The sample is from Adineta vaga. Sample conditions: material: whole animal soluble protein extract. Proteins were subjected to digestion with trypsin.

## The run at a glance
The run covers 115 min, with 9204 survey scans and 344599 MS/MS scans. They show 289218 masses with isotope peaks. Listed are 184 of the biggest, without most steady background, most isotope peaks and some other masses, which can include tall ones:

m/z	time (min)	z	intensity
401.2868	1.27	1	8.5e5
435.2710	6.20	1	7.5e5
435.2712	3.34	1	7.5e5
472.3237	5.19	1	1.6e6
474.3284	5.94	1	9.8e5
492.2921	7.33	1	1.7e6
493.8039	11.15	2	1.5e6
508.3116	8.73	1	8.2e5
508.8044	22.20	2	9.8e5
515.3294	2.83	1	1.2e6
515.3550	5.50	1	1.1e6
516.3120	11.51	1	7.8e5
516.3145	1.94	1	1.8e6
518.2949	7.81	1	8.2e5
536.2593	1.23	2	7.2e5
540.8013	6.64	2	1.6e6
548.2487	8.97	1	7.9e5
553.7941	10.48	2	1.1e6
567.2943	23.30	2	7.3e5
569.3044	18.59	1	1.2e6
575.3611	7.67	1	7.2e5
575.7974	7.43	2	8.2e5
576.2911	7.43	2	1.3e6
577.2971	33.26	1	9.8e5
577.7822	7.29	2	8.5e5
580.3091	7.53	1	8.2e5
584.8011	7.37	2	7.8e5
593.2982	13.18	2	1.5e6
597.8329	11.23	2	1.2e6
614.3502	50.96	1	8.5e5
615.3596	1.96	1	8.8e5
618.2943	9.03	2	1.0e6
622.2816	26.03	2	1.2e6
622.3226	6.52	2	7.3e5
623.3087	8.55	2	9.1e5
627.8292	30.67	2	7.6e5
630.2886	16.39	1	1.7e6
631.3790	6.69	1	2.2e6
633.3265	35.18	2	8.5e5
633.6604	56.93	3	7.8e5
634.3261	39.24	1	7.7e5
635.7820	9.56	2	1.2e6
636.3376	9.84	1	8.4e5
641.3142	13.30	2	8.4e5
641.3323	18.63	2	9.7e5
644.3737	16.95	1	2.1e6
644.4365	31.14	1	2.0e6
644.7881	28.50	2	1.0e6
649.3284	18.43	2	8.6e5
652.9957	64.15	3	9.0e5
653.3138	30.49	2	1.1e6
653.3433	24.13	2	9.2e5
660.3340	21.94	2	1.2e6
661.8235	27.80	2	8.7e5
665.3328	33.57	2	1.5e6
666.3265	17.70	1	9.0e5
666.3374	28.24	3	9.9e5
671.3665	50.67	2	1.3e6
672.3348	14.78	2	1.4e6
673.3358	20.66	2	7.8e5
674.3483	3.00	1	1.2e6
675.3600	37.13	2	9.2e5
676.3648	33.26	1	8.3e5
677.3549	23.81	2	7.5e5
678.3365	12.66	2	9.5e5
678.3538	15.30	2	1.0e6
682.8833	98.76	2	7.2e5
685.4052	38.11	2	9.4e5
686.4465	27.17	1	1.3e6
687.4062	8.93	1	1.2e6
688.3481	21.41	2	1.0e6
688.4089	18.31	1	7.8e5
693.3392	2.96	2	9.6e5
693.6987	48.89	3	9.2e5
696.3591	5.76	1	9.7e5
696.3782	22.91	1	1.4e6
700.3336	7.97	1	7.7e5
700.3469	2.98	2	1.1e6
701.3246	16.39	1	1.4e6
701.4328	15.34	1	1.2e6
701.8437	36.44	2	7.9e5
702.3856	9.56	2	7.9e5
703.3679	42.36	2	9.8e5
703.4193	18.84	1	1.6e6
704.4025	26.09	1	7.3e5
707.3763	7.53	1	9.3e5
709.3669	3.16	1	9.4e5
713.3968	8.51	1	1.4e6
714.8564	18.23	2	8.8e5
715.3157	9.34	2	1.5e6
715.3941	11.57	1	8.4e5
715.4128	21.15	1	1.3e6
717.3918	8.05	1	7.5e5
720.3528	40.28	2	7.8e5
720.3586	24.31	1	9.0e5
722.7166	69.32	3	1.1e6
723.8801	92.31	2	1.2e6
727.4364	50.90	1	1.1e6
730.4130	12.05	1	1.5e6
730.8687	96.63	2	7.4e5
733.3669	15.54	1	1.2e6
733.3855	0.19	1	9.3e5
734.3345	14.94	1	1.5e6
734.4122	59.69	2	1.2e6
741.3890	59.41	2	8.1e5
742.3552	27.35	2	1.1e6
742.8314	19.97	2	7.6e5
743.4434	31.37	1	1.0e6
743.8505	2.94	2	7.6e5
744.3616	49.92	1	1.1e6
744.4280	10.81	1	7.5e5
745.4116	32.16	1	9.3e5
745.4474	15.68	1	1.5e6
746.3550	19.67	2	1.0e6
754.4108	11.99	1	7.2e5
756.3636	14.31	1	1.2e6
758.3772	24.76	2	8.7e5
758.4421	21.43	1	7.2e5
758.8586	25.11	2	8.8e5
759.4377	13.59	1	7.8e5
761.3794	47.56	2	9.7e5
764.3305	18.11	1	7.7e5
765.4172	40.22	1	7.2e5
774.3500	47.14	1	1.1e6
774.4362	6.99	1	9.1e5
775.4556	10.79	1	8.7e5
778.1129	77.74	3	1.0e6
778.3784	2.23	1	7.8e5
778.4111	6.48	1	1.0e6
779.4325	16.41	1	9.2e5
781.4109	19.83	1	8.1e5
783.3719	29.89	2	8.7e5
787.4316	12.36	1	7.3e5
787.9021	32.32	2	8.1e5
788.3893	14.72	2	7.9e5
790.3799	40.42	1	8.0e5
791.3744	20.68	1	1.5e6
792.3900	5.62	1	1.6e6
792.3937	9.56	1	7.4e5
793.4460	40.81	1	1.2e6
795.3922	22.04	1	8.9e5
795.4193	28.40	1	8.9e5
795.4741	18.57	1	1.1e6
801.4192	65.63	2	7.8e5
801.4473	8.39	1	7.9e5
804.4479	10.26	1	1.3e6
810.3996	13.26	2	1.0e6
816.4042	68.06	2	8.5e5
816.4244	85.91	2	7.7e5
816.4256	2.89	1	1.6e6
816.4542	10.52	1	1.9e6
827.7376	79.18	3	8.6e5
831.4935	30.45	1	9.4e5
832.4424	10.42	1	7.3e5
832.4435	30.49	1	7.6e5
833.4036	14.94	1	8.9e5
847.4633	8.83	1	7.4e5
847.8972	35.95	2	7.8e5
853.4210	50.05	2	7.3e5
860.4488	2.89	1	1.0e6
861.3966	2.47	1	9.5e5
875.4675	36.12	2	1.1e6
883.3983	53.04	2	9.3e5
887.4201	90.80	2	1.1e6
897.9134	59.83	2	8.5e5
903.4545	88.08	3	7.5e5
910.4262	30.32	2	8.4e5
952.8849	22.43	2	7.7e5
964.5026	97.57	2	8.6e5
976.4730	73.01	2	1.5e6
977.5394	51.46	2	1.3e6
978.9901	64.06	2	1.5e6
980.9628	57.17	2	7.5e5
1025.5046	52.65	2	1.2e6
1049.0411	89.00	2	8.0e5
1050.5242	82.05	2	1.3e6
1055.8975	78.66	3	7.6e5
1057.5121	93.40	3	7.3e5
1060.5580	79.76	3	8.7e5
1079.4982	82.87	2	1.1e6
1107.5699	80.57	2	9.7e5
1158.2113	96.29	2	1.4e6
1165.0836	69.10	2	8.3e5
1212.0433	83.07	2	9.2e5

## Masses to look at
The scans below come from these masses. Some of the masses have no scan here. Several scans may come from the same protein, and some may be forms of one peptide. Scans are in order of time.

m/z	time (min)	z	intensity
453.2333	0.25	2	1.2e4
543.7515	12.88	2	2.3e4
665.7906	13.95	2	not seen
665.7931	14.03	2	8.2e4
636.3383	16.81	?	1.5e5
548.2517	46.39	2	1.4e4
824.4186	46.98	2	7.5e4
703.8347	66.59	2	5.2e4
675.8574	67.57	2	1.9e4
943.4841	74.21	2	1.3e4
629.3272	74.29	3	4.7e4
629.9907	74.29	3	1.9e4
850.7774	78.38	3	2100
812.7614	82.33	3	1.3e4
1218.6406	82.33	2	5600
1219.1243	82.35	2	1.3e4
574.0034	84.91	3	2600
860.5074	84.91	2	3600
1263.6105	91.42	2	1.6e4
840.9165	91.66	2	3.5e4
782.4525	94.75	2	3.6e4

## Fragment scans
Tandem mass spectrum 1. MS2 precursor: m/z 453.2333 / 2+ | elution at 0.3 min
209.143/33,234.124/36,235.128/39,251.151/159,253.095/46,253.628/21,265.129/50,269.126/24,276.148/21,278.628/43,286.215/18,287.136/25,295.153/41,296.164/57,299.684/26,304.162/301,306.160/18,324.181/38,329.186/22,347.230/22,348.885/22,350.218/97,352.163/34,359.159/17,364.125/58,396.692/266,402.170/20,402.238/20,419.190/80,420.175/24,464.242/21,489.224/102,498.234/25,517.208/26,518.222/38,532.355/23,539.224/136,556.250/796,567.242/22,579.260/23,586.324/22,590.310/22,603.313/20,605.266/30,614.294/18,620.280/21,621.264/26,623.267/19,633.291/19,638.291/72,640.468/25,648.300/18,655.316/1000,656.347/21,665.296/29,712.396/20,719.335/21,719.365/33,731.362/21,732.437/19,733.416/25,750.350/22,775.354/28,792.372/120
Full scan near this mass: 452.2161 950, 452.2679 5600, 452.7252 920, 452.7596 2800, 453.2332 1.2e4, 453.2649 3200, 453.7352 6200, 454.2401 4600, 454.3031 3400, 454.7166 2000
Marked peaks: y2 (304.162); y3 (419.190); y4 (556.250); y4^2+ (278.628); y5 (655.316); y6 (792.372); y6^2+ (396.692); b2 (251.151); b3 (350.218); y2-NH3 (287.136); y4-NH3 (539.224); y5-NH3 (638.291); y6-NH3 (775.354); HD internal (253.095); VHD internal (352.163); HVHD internal (489.224)
What it could be:
#1 IHVHDER, 0.95

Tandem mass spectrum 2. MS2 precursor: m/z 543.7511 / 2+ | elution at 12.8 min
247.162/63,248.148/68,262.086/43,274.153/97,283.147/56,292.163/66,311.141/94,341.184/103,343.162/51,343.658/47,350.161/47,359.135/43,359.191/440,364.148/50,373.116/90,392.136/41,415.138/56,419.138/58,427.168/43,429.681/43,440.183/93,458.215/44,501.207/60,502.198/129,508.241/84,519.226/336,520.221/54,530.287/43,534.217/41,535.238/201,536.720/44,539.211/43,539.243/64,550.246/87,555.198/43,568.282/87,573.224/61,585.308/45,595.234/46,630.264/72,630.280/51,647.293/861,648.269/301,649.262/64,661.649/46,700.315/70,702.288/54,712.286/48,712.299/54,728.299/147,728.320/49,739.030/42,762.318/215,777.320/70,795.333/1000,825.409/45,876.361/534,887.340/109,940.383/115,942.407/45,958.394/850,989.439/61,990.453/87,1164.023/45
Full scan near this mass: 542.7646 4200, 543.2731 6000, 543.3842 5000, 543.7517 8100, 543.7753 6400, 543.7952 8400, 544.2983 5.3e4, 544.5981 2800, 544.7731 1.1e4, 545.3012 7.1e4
Marked peaks: y3 (359.191); y4 (519.226); y5 (648.269); y6 (795.333); y7 (958.394); b2 (292.163); b4 (568.282); b5 (728.299); b7 (940.383); y3-H2O (341.184); y4-H2O (501.207); y4-NH3 (502.198); y5-H2O (630.264); y6-H2O (777.320); b2-H2O (274.153); a5 (700.315); precursor-NH3^2+ (535.238); YF internal (311.141); C[+57.0215]PD internal (373.116); YFE internal (440.183)
What it could be:
#1 KYFEC[+57.0215]PDK, 0.99

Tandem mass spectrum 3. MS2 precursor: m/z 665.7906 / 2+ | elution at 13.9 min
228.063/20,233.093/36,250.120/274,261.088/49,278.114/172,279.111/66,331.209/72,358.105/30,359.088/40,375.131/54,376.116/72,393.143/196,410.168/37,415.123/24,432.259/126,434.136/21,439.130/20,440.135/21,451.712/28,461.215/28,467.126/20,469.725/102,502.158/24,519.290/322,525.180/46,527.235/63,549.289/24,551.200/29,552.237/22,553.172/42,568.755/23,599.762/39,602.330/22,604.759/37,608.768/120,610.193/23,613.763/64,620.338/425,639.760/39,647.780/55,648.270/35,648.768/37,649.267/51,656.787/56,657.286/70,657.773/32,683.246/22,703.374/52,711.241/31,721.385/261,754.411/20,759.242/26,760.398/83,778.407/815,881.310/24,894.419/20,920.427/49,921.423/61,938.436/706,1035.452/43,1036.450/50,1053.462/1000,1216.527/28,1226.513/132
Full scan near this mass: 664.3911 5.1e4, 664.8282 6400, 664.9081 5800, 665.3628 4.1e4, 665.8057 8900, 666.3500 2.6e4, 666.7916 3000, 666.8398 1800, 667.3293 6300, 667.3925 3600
Marked peaks: none
What it could be: no reliable match

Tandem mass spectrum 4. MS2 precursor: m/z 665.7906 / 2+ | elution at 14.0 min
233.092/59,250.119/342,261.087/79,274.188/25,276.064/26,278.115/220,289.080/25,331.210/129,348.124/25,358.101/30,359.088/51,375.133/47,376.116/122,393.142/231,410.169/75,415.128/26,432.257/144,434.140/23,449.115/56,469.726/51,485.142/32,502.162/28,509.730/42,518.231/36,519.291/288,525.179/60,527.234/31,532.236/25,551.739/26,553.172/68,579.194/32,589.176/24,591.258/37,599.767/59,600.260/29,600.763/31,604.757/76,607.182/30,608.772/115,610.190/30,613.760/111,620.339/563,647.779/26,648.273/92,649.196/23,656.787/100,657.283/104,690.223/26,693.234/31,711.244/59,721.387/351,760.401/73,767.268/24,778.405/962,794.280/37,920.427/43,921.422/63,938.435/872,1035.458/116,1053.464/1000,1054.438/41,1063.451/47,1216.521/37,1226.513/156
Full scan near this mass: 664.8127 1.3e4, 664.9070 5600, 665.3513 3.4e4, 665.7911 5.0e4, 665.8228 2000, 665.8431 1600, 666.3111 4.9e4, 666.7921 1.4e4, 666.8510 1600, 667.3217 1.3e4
Marked peaks: none
What it could be: not identified

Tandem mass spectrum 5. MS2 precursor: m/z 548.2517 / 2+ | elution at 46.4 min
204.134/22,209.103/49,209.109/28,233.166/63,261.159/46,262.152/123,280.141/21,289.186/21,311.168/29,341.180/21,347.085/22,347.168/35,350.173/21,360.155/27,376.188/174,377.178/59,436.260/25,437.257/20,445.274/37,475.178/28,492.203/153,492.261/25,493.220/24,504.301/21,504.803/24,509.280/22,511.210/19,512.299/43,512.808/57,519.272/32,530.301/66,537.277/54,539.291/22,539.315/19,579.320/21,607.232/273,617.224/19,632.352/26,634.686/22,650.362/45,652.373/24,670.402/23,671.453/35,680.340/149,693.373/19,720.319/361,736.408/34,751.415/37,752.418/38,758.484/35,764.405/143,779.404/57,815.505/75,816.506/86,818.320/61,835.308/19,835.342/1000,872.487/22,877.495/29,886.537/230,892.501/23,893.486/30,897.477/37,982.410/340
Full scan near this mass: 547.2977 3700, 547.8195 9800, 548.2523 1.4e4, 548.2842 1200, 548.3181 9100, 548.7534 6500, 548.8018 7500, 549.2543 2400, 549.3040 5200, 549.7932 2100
Marked peaks: y2 (262.152); y3 (377.178); y4 (492.203); y5 (607.232); y6 (720.319); y7 (835.342); y8 (982.410); b2 (261.159); b3 (376.188); y3-NH3 (360.155); y4-NH3 (475.178); y7-NH3 (818.320); a2 (233.166)
What it could be:
#1 LFDIDDDSR, 0.50
#2 LFDLDDDSR, 0.50
The sequence fits with Ile and with Leu.

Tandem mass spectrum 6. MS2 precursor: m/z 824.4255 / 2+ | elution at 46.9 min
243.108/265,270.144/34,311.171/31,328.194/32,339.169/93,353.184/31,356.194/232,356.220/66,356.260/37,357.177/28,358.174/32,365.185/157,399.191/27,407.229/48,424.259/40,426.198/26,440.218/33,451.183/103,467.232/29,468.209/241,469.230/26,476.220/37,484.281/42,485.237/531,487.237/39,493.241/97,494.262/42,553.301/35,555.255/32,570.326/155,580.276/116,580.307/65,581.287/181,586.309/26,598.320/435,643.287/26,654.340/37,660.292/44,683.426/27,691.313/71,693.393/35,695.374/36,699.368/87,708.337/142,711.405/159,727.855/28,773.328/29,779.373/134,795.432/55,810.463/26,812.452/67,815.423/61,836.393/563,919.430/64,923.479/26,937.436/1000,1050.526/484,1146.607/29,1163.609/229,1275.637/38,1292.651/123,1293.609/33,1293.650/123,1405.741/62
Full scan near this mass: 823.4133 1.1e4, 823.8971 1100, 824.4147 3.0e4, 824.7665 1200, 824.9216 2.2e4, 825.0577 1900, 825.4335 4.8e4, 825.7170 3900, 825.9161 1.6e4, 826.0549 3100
Marked peaks: y3 (365.185); y4 (493.241); y5 (580.276); y6 (708.337); y7 (779.373); y8 (836.393); y9 (937.436); y10 (1050.526); y11 (1163.609); y12 (1292.651); y13 (1405.741); b2 (243.108); b3 (356.194); b4 (485.237); b5 (598.320); b6 (711.405); b7 (812.452); y4-NH3 (476.220); y6-NH3 (691.313); y9-H2O (919.430); y12-NH3 (1275.637); b3-NH3 (339.169); b4-NH3 (468.209); b5-H2O (580.307); b5-NH3 (581.287); b6-H2O (693.393); b7-NH3 (795.432); b9-NH3 (923.479); a5 (570.326); precursor-H2O^2+ (815.423); LEL internal (356.220); TGAQ internal (358.174); y12 M+1 (1293.650)
What it could be:
#1 NQLELITGAQSQSMK, 0.99

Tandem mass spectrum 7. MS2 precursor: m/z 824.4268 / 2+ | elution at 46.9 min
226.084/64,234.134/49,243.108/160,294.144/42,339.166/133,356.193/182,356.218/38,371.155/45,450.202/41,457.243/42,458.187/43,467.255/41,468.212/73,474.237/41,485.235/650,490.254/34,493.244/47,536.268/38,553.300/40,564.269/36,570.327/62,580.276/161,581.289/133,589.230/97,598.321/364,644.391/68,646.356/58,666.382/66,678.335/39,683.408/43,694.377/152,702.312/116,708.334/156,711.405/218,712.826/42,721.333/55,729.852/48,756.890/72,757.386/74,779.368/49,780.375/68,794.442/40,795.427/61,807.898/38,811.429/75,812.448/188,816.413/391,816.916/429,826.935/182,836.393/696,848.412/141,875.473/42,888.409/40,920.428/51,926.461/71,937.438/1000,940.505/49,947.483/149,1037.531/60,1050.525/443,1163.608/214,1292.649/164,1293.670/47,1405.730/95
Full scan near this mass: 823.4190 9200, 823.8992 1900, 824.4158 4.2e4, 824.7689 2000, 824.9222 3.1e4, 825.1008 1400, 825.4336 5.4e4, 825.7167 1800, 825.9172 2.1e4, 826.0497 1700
Same precursor as scan 6 and at about the same time. Recurring here: that scan's y6, y7, y8, y9, y10, y11, y12 and y13.
Marked peaks: y4 (493.244); y5 (580.276); y6 (708.334); y7 (779.368); y8 (836.393); y9 (937.438); y10 (1050.525); y11 (1163.608); y12 (1292.649); y13 (1405.730); b2 (243.108); b3 (356.193); b4 (485.235); b5 (598.321); b6 (711.405); b7 (812.448); b9 (940.505); b2-NH3 (226.084); b3-NH3 (339.166); b4-NH3 (468.212); b5-NH3 (581.289); b6-NH3 (694.377); b7-H2O (794.442); b7-NH3 (795.427); a4 (457.243); a5 (570.327); a6 (683.408); LEL internal (356.218)
What it could be:
#1 NQLELITGAQSQSMK, 0.99

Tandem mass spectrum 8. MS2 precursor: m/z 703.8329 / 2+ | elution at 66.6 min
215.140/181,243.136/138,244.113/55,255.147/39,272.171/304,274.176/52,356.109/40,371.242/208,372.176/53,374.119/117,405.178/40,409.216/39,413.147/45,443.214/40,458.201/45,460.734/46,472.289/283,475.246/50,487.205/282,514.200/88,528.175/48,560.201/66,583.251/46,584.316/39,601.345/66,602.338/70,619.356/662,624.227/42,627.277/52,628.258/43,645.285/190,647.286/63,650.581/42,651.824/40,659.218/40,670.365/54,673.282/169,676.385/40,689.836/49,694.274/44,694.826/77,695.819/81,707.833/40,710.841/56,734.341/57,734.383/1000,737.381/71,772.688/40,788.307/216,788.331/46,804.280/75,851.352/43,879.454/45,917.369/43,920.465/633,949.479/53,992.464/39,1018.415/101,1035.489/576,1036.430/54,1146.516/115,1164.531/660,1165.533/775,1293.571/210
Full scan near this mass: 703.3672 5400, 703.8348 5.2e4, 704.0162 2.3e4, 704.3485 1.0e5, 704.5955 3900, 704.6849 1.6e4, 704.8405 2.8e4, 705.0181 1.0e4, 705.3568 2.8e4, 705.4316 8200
Marked peaks: none
What it could be: unassigned

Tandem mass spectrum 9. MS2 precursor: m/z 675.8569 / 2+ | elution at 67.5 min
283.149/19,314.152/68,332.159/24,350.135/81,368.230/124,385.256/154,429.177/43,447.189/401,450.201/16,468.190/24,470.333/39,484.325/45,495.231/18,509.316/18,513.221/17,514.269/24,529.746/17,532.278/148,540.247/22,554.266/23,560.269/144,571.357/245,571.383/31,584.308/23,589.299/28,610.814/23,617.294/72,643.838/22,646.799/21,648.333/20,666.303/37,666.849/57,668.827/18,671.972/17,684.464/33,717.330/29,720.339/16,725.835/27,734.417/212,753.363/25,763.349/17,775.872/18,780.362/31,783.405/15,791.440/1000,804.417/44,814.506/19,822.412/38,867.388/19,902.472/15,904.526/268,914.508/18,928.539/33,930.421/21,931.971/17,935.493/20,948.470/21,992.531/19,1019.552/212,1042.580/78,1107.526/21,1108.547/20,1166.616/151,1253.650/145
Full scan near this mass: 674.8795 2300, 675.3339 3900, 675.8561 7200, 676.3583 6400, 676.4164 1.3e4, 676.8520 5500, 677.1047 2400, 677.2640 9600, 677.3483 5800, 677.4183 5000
Marked peaks: y3 (385.256); y4 (484.325); y5 (571.357); y6 (734.417); y7 (791.440); y8 (904.526); y9 (1019.552); y10 (1166.616); y11 (1253.650); b3 (332.159); b4 (447.189); b5 (560.269); b6 (617.294); b7 (780.362); b8 (867.388); y3-NH3 (368.230); b3-H2O (314.152); b4-H2O (429.177); a5 (532.278); a6 (589.299); precursor-H2O^2+ (666.849); SFD internal (350.135)
What it could be:
#1 PSFDIGYSVPLR, 0.99

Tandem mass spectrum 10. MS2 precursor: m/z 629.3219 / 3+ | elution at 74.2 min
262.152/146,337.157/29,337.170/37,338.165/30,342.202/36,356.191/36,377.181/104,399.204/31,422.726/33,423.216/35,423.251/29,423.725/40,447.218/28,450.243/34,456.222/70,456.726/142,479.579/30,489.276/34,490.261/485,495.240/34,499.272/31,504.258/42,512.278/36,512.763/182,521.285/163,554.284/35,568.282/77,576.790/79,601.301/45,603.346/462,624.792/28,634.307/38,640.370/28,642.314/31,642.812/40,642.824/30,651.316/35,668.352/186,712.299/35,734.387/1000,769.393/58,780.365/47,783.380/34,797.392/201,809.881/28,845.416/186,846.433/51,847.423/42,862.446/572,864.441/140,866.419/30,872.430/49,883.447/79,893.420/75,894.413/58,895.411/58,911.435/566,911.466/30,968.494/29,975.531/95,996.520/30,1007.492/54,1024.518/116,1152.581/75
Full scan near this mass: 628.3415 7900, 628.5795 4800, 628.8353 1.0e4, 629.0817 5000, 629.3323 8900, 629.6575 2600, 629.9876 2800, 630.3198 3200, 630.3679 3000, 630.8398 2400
Marked peaks: none
What it could be: no reliable match

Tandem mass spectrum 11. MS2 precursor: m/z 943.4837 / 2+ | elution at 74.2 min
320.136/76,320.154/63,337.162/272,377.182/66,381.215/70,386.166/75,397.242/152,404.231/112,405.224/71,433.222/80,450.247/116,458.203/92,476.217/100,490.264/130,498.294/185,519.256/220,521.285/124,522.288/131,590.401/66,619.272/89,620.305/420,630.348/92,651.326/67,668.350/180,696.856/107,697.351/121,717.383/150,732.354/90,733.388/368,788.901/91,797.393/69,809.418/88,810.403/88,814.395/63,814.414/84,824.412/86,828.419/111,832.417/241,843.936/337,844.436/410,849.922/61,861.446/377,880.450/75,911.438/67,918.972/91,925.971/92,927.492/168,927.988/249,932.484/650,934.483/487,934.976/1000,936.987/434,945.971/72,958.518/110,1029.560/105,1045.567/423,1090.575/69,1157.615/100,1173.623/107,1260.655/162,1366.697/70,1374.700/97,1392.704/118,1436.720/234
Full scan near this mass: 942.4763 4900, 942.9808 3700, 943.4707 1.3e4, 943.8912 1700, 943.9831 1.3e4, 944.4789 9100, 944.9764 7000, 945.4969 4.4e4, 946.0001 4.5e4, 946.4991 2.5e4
Marked peaks: none
What it could be: no confident match

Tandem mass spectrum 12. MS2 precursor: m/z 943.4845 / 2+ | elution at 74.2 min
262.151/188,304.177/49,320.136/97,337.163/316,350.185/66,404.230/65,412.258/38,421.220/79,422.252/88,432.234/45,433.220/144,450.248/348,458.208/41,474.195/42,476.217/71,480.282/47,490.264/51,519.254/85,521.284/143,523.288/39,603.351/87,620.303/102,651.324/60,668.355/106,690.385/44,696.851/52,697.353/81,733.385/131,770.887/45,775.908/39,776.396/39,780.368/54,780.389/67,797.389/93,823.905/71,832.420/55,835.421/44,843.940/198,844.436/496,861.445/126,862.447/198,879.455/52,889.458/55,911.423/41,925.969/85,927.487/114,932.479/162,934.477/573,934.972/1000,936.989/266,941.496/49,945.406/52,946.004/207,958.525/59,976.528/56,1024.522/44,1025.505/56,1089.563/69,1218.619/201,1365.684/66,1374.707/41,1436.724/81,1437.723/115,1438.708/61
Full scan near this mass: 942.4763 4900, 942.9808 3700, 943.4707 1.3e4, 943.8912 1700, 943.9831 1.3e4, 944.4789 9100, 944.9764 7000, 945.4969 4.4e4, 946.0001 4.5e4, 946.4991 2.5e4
Marked peaks: none
What it could be: no reliable match

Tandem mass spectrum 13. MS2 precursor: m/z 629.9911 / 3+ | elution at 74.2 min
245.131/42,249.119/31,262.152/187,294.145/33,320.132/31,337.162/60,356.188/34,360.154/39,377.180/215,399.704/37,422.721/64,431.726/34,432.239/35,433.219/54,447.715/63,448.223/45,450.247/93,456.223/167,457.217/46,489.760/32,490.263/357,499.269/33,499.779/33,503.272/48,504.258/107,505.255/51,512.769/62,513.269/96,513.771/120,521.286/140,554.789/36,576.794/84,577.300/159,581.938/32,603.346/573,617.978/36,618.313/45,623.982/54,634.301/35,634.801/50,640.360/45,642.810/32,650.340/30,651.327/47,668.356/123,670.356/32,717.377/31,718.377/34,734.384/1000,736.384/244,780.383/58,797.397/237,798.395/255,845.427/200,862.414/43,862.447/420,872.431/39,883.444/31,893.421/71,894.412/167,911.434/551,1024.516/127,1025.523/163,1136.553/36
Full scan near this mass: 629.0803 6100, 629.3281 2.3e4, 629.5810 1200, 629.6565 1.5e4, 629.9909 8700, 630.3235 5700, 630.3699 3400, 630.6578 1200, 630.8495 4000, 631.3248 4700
Marked peaks: y2 (262.152); y3 (377.180); y4 (490.263); y5 (603.346); b3 (337.162); b4 (450.247); b5 (521.286); b6 (668.356); b7 (797.397); b8 (911.434); b8^2+ (456.223); y3-NH3 (360.154); b3-NH3 (320.132); b4-H2O (432.239); b4-NH3 (433.219); b5-H2O (503.272); b5-NH3 (504.258); b6-H2O (650.340); b6-NH3 (651.327); b8-H2O (893.421); b8-NH3 (894.412); b8-NH3^2+ (447.715); b11-H2O^2+ (634.301); a6 (640.360); a8 (883.444); precursor-H2O^3+ (623.982); b11-H2O^2+ M+1 (634.801)
What it could be:
#1 QAHIAFENVQM[+15.9949]LLDSR, 0.90

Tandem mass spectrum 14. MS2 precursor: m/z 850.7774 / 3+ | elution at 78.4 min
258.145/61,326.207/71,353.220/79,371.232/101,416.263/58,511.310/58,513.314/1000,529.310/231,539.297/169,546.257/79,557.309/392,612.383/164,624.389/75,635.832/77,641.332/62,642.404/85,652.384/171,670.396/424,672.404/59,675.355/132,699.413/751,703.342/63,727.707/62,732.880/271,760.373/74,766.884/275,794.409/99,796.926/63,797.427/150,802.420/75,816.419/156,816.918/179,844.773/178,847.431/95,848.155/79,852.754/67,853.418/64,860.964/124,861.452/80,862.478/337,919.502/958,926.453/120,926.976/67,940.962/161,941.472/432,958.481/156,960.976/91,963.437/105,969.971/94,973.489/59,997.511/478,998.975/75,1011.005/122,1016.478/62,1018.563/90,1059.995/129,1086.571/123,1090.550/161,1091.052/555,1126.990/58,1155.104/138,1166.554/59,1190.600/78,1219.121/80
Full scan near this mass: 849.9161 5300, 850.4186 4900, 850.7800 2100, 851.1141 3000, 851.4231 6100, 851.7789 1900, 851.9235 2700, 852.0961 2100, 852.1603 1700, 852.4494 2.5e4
Marked peaks: y9 (1018.563); y13^2+ (732.880); y14^2+ (796.926); y15^2+ (860.964); y16^2+ (940.962); y17^2+ (997.511); y18^2+ (1090.550); y20^2+ (1190.600); y21^2+ (1219.121); b3 (258.145); b4 (371.232); b5 (557.309); b6 (670.396); b8 (958.481); b9 (1086.571); b11^2+ (635.832); b13^2+ (766.884); y12-H2O^2+ (675.355); b4-H2O (353.220); b5-H2O (539.297); b6-H2O (652.384); b8-NH3 (941.472); a5 (529.310); precursor-H2O^3+ (844.773)
What it could be:
#1 LGSLWLC[+57.0215]QKPSFDIGYSVPLRN, 0.99

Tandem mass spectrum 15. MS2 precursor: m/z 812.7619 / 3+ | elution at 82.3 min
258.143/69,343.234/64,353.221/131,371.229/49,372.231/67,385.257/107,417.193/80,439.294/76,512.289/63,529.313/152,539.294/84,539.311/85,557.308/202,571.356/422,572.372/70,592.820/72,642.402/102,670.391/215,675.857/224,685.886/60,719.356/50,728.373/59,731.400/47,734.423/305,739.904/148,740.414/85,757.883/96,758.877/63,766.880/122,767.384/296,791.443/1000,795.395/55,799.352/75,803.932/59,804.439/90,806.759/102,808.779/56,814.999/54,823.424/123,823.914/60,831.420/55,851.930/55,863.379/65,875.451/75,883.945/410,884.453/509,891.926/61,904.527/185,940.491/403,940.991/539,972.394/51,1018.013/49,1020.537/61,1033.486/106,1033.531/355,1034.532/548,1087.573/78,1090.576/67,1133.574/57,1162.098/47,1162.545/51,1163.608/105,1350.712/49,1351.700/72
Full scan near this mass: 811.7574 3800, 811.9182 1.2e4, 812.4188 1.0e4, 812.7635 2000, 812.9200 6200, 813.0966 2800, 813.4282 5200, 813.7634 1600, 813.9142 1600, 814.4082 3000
Compared with scan 14, the neutral mass is about 114.05 Da lighter. The peaks in common include scan 14's b3, b4, b5, b6 and b13^2+. Moved by the same mass, divided by the ion's charge: scan 14's y9 to 904.527 (y8 here), y13^2+ to 675.857 (y12^2+ here), y14^2+ to 739.904 (y13^2+ here), y15^2+ to 803.932 (y14^2+ here), y16^2+ to 883.945 (y15^2+ here).
Marked peaks: y3 (385.257); y5 (571.356); y6 (734.423); y7 (791.443); y8 (904.527); y12 (1350.712); y12^2+ (675.857); y13^2+ (739.904); y14^2+ (803.932); y15^2+ (883.945); y16^2+ (940.491); y17^2+ (1033.531); y20^2+ (1162.098); b3 (258.143); b4 (371.229); b5 (557.308); b6 (670.391); b13^2+ (766.880); b14^2+ (823.424); b15^2+ (851.930); b4-H2O (353.221); b5-H2O (539.294); b13-H2O^2+ (757.883); b18-NH3^2+ (1018.013); a4 (343.234); a5 (529.313); a6 (642.402); precursor-H2O^3+ (806.759); C[+57.0215]QK internal (417.193); y14^2+ M+1 (804.439); y15^2+ M+1 (884.453); y16^2+ M+1 (940.991)
What it could be:
#1 LGSLWLC[+57.0215]QKPSFDIGYSVPLR, 0.99

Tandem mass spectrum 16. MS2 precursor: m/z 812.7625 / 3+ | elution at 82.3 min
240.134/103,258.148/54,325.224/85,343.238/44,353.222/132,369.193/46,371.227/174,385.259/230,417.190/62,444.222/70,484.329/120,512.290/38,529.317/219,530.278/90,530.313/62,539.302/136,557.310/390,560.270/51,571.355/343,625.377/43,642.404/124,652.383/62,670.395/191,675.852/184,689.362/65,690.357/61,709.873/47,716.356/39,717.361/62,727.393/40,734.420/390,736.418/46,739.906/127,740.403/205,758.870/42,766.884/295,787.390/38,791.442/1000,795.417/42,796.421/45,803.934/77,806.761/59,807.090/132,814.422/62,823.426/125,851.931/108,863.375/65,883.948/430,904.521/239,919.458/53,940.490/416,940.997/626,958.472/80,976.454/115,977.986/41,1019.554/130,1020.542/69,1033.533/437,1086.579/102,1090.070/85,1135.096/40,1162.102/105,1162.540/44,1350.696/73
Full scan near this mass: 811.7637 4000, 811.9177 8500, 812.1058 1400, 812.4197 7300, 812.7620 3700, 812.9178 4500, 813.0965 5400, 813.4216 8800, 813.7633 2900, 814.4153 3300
The same precursor as scan 15 and at about the same time. Shared peaks include that scan's y12, y12^2+, y13^2+, y14^2+, y15^2+, y16^2+, y17^2+ and y20^2+.
Marked peaks: y3 (385.259); y4 (484.329); y5 (571.355); y6 (734.420); y7 (791.442); y8 (904.521); y9 (1019.554); y12 (1350.696); y12^2+ (675.852); y13^2+ (739.906); y14^2+ (803.934); y15^2+ (883.948); y16^2+ (940.490); y17^2+ (1033.533); y18^2+ (1090.070); y20^2+ (1162.102); b3 (258.148); b4 (371.227); b5 (557.310); b6 (670.395); b8 (958.472); b9 (1086.579); b13^2+ (766.884); b14^2+ (823.426); b15^2+ (851.931); y14-NH3^2+ (795.417); b3-H2O (240.134); b4-H2O (353.222); b5-H2O (539.302); b6-H2O (652.383); b14-H2O^2+ (814.422); a5 (529.317); precursor-H2O^3+ (806.761); precursor-NH3^3+ (807.090); C[+57.0215]QK internal (417.190); GSLW internal (444.222); LC[+57.0215]QK internal (530.278); PSFDI internal (560.270); y13^2+ M+1 (740.403); y16^2+ M+1 (940.997)
What it could be:
#1 LGSLWLC[+57.0215]QKPSFDIGYSVPLR, 0.99

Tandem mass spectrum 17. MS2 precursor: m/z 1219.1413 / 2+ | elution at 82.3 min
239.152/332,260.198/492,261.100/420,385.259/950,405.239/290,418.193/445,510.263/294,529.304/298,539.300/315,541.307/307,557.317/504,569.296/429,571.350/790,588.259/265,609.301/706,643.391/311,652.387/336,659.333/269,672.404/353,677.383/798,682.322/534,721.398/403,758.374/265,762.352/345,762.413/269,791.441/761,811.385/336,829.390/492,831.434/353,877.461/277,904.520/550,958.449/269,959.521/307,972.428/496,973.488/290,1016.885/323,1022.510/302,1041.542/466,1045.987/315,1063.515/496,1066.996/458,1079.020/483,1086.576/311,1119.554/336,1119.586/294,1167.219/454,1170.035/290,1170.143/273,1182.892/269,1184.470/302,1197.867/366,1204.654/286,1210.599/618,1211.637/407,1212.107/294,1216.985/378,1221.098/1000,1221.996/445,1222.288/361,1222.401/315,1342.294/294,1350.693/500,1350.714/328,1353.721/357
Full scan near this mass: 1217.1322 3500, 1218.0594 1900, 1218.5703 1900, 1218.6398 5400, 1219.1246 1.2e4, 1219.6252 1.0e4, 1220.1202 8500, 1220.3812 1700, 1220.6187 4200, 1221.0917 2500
Marked peaks: y3 (385.259); y5 (571.350); y7 (791.441); y8 (904.520); y12 (1350.714); b5 (557.317); b9 (1086.576); b5-H2O (539.300); b6-H2O (652.387); b13-NH3^2+ (758.374)
What it could be:
#1 LGSLWLC[+57.0215]QKPSFDIGYSVPLR selected as M+1, 0.80

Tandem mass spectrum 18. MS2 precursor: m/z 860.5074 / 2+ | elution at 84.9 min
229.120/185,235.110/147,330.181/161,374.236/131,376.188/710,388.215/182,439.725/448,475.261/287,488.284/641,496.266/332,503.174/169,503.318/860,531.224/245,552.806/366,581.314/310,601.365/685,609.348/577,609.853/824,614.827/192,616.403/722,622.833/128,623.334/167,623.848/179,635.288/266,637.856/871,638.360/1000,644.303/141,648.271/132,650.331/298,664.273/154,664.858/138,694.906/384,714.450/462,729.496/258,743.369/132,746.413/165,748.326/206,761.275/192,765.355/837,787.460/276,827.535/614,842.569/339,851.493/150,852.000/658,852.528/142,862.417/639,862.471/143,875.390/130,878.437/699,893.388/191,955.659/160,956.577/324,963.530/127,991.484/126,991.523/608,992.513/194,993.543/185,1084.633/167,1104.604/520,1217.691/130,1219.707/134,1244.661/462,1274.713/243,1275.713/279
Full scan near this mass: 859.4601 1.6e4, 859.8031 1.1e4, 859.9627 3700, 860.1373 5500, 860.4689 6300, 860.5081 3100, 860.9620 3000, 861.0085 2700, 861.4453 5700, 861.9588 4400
Marked peaks: none
What it could be: none found

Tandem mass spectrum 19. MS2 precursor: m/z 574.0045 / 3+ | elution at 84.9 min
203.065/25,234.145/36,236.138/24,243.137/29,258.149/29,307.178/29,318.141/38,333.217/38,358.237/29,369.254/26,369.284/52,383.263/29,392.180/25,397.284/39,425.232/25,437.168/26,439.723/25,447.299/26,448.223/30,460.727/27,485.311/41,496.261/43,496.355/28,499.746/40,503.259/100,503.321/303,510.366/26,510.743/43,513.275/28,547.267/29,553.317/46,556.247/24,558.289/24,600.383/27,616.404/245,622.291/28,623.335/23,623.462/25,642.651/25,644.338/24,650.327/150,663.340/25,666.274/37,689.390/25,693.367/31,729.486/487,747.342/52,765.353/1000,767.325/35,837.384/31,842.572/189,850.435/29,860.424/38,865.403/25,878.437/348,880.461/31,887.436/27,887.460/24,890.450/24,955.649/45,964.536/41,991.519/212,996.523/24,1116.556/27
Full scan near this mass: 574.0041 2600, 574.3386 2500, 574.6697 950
Marked peaks: none
What it could be: none found

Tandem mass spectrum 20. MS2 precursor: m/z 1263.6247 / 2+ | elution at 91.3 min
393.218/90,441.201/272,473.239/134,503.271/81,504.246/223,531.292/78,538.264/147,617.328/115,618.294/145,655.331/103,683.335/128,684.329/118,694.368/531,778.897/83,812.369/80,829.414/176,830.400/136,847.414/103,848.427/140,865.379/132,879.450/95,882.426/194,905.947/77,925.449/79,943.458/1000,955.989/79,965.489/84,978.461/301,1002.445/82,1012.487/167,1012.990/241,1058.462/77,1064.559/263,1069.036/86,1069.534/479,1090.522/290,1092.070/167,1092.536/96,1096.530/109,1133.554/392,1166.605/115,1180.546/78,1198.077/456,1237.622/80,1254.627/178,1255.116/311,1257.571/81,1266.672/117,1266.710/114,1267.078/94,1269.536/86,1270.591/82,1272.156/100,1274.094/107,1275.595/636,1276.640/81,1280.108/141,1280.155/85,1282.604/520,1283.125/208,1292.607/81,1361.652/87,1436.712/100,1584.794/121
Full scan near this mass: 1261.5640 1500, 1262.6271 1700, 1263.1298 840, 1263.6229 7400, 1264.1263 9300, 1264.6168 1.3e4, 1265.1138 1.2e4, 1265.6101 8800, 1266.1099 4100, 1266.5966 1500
Marked peaks: y4 (503.271); y5 (618.294); y8 (943.458); y9 (1090.522); y12 (1361.652); b5 (538.264); b6 (694.368); b9 (965.489); b10 (1064.559); b14 (1436.712); b19^2+ (1012.487); b20^2+ (1069.036); b21^2+ (1133.554); b22^2+ (1198.077); y8-H2O (925.449); precursor-H2O^2+ (1254.627); precursor-NH3^2+ (1255.116); PEVD internal (441.201); FPEV internal (473.239); b19^2+ M+1 (1012.990)
What it could be:
#1 YGAFVRP[+15.9949]SAVTVGDFPEVDLEEL, 0.70

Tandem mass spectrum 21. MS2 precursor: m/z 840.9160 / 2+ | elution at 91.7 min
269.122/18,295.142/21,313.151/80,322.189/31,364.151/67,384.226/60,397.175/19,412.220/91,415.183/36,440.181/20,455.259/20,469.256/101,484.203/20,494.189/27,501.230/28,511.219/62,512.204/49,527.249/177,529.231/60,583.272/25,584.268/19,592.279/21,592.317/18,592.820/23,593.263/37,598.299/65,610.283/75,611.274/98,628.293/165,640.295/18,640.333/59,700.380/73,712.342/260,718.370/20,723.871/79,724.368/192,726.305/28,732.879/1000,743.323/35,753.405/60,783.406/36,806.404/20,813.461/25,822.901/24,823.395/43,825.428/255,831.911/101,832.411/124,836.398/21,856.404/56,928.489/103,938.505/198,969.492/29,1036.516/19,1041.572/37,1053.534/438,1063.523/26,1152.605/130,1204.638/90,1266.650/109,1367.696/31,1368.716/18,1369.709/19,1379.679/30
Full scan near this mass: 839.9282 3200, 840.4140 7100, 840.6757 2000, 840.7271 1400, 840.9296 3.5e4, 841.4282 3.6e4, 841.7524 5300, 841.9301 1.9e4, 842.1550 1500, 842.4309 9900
Marked peaks: y2 (322.189); y3 (469.256); y4 (598.299); y5 (712.342); y6 (825.428); y7 (938.505); y8 (1053.534); y9 (1152.605); y10 (1266.650); y11 (1367.696); y12^2+ (732.879); y13^2+ (783.406); b4 (415.183); b5 (529.231); b6 (628.293); b7 (743.323); b8 (856.404); b9 (969.492); y8-NH3 (1036.516); y12-H2O^2+ (723.871); y12-NH3^2+ (724.368); b4-H2O (397.175); b5-H2O (511.219); b5-NH3 (512.204); b6-H2O (610.283); b6-NH3 (611.274); a5 (501.230); precursor-H2O^2+ (831.911); precursor-NH3^2+ (832.411); FF internal (295.142); PTN internal (313.151); PTNV internal (412.220); PTNVD internal (527.249); PTNVDL internal (640.333)
What it could be:
#1 DTPTNVDLLNEFFR, 0.99

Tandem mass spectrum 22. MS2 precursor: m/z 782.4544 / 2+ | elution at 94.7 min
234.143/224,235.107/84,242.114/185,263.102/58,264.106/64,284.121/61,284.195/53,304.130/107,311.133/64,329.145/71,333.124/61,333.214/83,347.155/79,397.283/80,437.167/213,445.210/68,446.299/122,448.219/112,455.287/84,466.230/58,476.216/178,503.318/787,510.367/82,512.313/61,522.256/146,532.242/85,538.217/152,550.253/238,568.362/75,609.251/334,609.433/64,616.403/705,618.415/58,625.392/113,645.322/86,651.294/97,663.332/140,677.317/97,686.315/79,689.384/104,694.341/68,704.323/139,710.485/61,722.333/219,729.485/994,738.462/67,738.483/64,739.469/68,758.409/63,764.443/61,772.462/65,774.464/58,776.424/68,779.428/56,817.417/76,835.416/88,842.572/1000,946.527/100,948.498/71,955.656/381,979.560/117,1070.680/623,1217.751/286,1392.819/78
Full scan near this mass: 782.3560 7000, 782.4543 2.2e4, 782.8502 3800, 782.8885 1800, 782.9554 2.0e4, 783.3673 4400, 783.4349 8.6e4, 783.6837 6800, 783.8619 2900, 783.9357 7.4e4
Marked peaks: none
What it could be: unknown

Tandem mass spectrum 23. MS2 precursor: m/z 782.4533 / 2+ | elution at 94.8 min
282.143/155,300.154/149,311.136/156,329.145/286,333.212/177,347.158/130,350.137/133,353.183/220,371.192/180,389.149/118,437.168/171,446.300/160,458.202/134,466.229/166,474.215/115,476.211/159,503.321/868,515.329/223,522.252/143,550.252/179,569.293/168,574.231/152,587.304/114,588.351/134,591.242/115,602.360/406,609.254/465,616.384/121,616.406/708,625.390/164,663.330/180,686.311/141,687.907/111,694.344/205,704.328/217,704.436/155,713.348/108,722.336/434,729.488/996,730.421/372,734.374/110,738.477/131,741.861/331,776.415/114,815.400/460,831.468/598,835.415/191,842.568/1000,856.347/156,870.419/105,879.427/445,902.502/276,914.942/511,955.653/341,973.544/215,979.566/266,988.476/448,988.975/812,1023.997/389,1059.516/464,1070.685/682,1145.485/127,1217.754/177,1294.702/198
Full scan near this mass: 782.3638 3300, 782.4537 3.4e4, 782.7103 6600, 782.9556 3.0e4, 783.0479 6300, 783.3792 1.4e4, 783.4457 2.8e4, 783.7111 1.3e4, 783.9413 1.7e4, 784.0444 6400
Marked peaks: none
What it could be: no reliable match

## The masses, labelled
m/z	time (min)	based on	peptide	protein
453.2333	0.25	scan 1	IHVHDER	CAP-Gly domain-containing protein (A0A815UIP0)
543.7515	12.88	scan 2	KYFEC[+57.0215]PDK	CAP-Gly domain-containing protein (A0A815UIP0)
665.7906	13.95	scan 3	unknown	-
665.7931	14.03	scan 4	unknown	-
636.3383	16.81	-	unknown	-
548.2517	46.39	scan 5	LFDIDDDSR (I or L uncertain)	CAP-Gly domain-containing protein (A0A815UIP0)
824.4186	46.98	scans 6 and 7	NQLELITGAQSQSMK	CAP-Gly domain-containing protein (A0A815UIP0)
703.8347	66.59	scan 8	unknown	-
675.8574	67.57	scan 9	PSFDIGYSVPLR	Anamorsin homolog (A0A813WD59)
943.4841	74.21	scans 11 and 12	unknown	-
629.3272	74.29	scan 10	unknown	-
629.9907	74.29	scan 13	QAHIAFENVQM[+15.9949]LLDSR	Anamorsin homolog (A0A813WD59)
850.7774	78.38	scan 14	LGSLWLC[+57.0215]QKPSFDIGYSVPLRN	Anamorsin homolog (A0A813WD59)
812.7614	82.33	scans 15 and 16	LGSLWLC[+57.0215]QKPSFDIGYSVPLR	Anamorsin homolog (A0A813WD59)
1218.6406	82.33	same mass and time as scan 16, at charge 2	LGSLWLC[+57.0215]QKPSFDIGYSVPLR	Anamorsin homolog (A0A813WD59)
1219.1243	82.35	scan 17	LGSLWLC[+57.0215]QKPSFDIGYSVPLR selected as M+1 (uncertain)	Anamorsin homolog (A0A813WD59), if the peptide is right
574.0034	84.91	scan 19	unknown	-
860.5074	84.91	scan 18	unknown	-
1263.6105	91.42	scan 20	YGAFVRP[+15.9949]SAVTVGDFPEVDLEEL (uncertain)	CAP-Gly domain-containing protein (A0A815UIP0), if the peptide is right
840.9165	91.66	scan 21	DTPTNVDLLNEFFR	Anamorsin homolog (A0A813WD59)
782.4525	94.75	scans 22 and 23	unknown	-

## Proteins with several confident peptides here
- Scans 1, 2, 5, 6 and 7: 4 peptides of CAP-Gly domain-containing protein (XAT740_LOCUS40529, A0A815UIP0, Adineta ricciae). These scans cover residues 36-57, 61-69 and 218-225 of its 248 residues. Scan 20 may belong here too.
- Scans 9, 13, 14, 15, 16 and 21: 5 peptides of Anamorsin homolog (XAT740_LOCUS5643, A0A813WD59, Adineta ricciae). These scans cover residues 37-52, 70-83 and 136-157 of its 781 residues. Scan 17 may belong here too.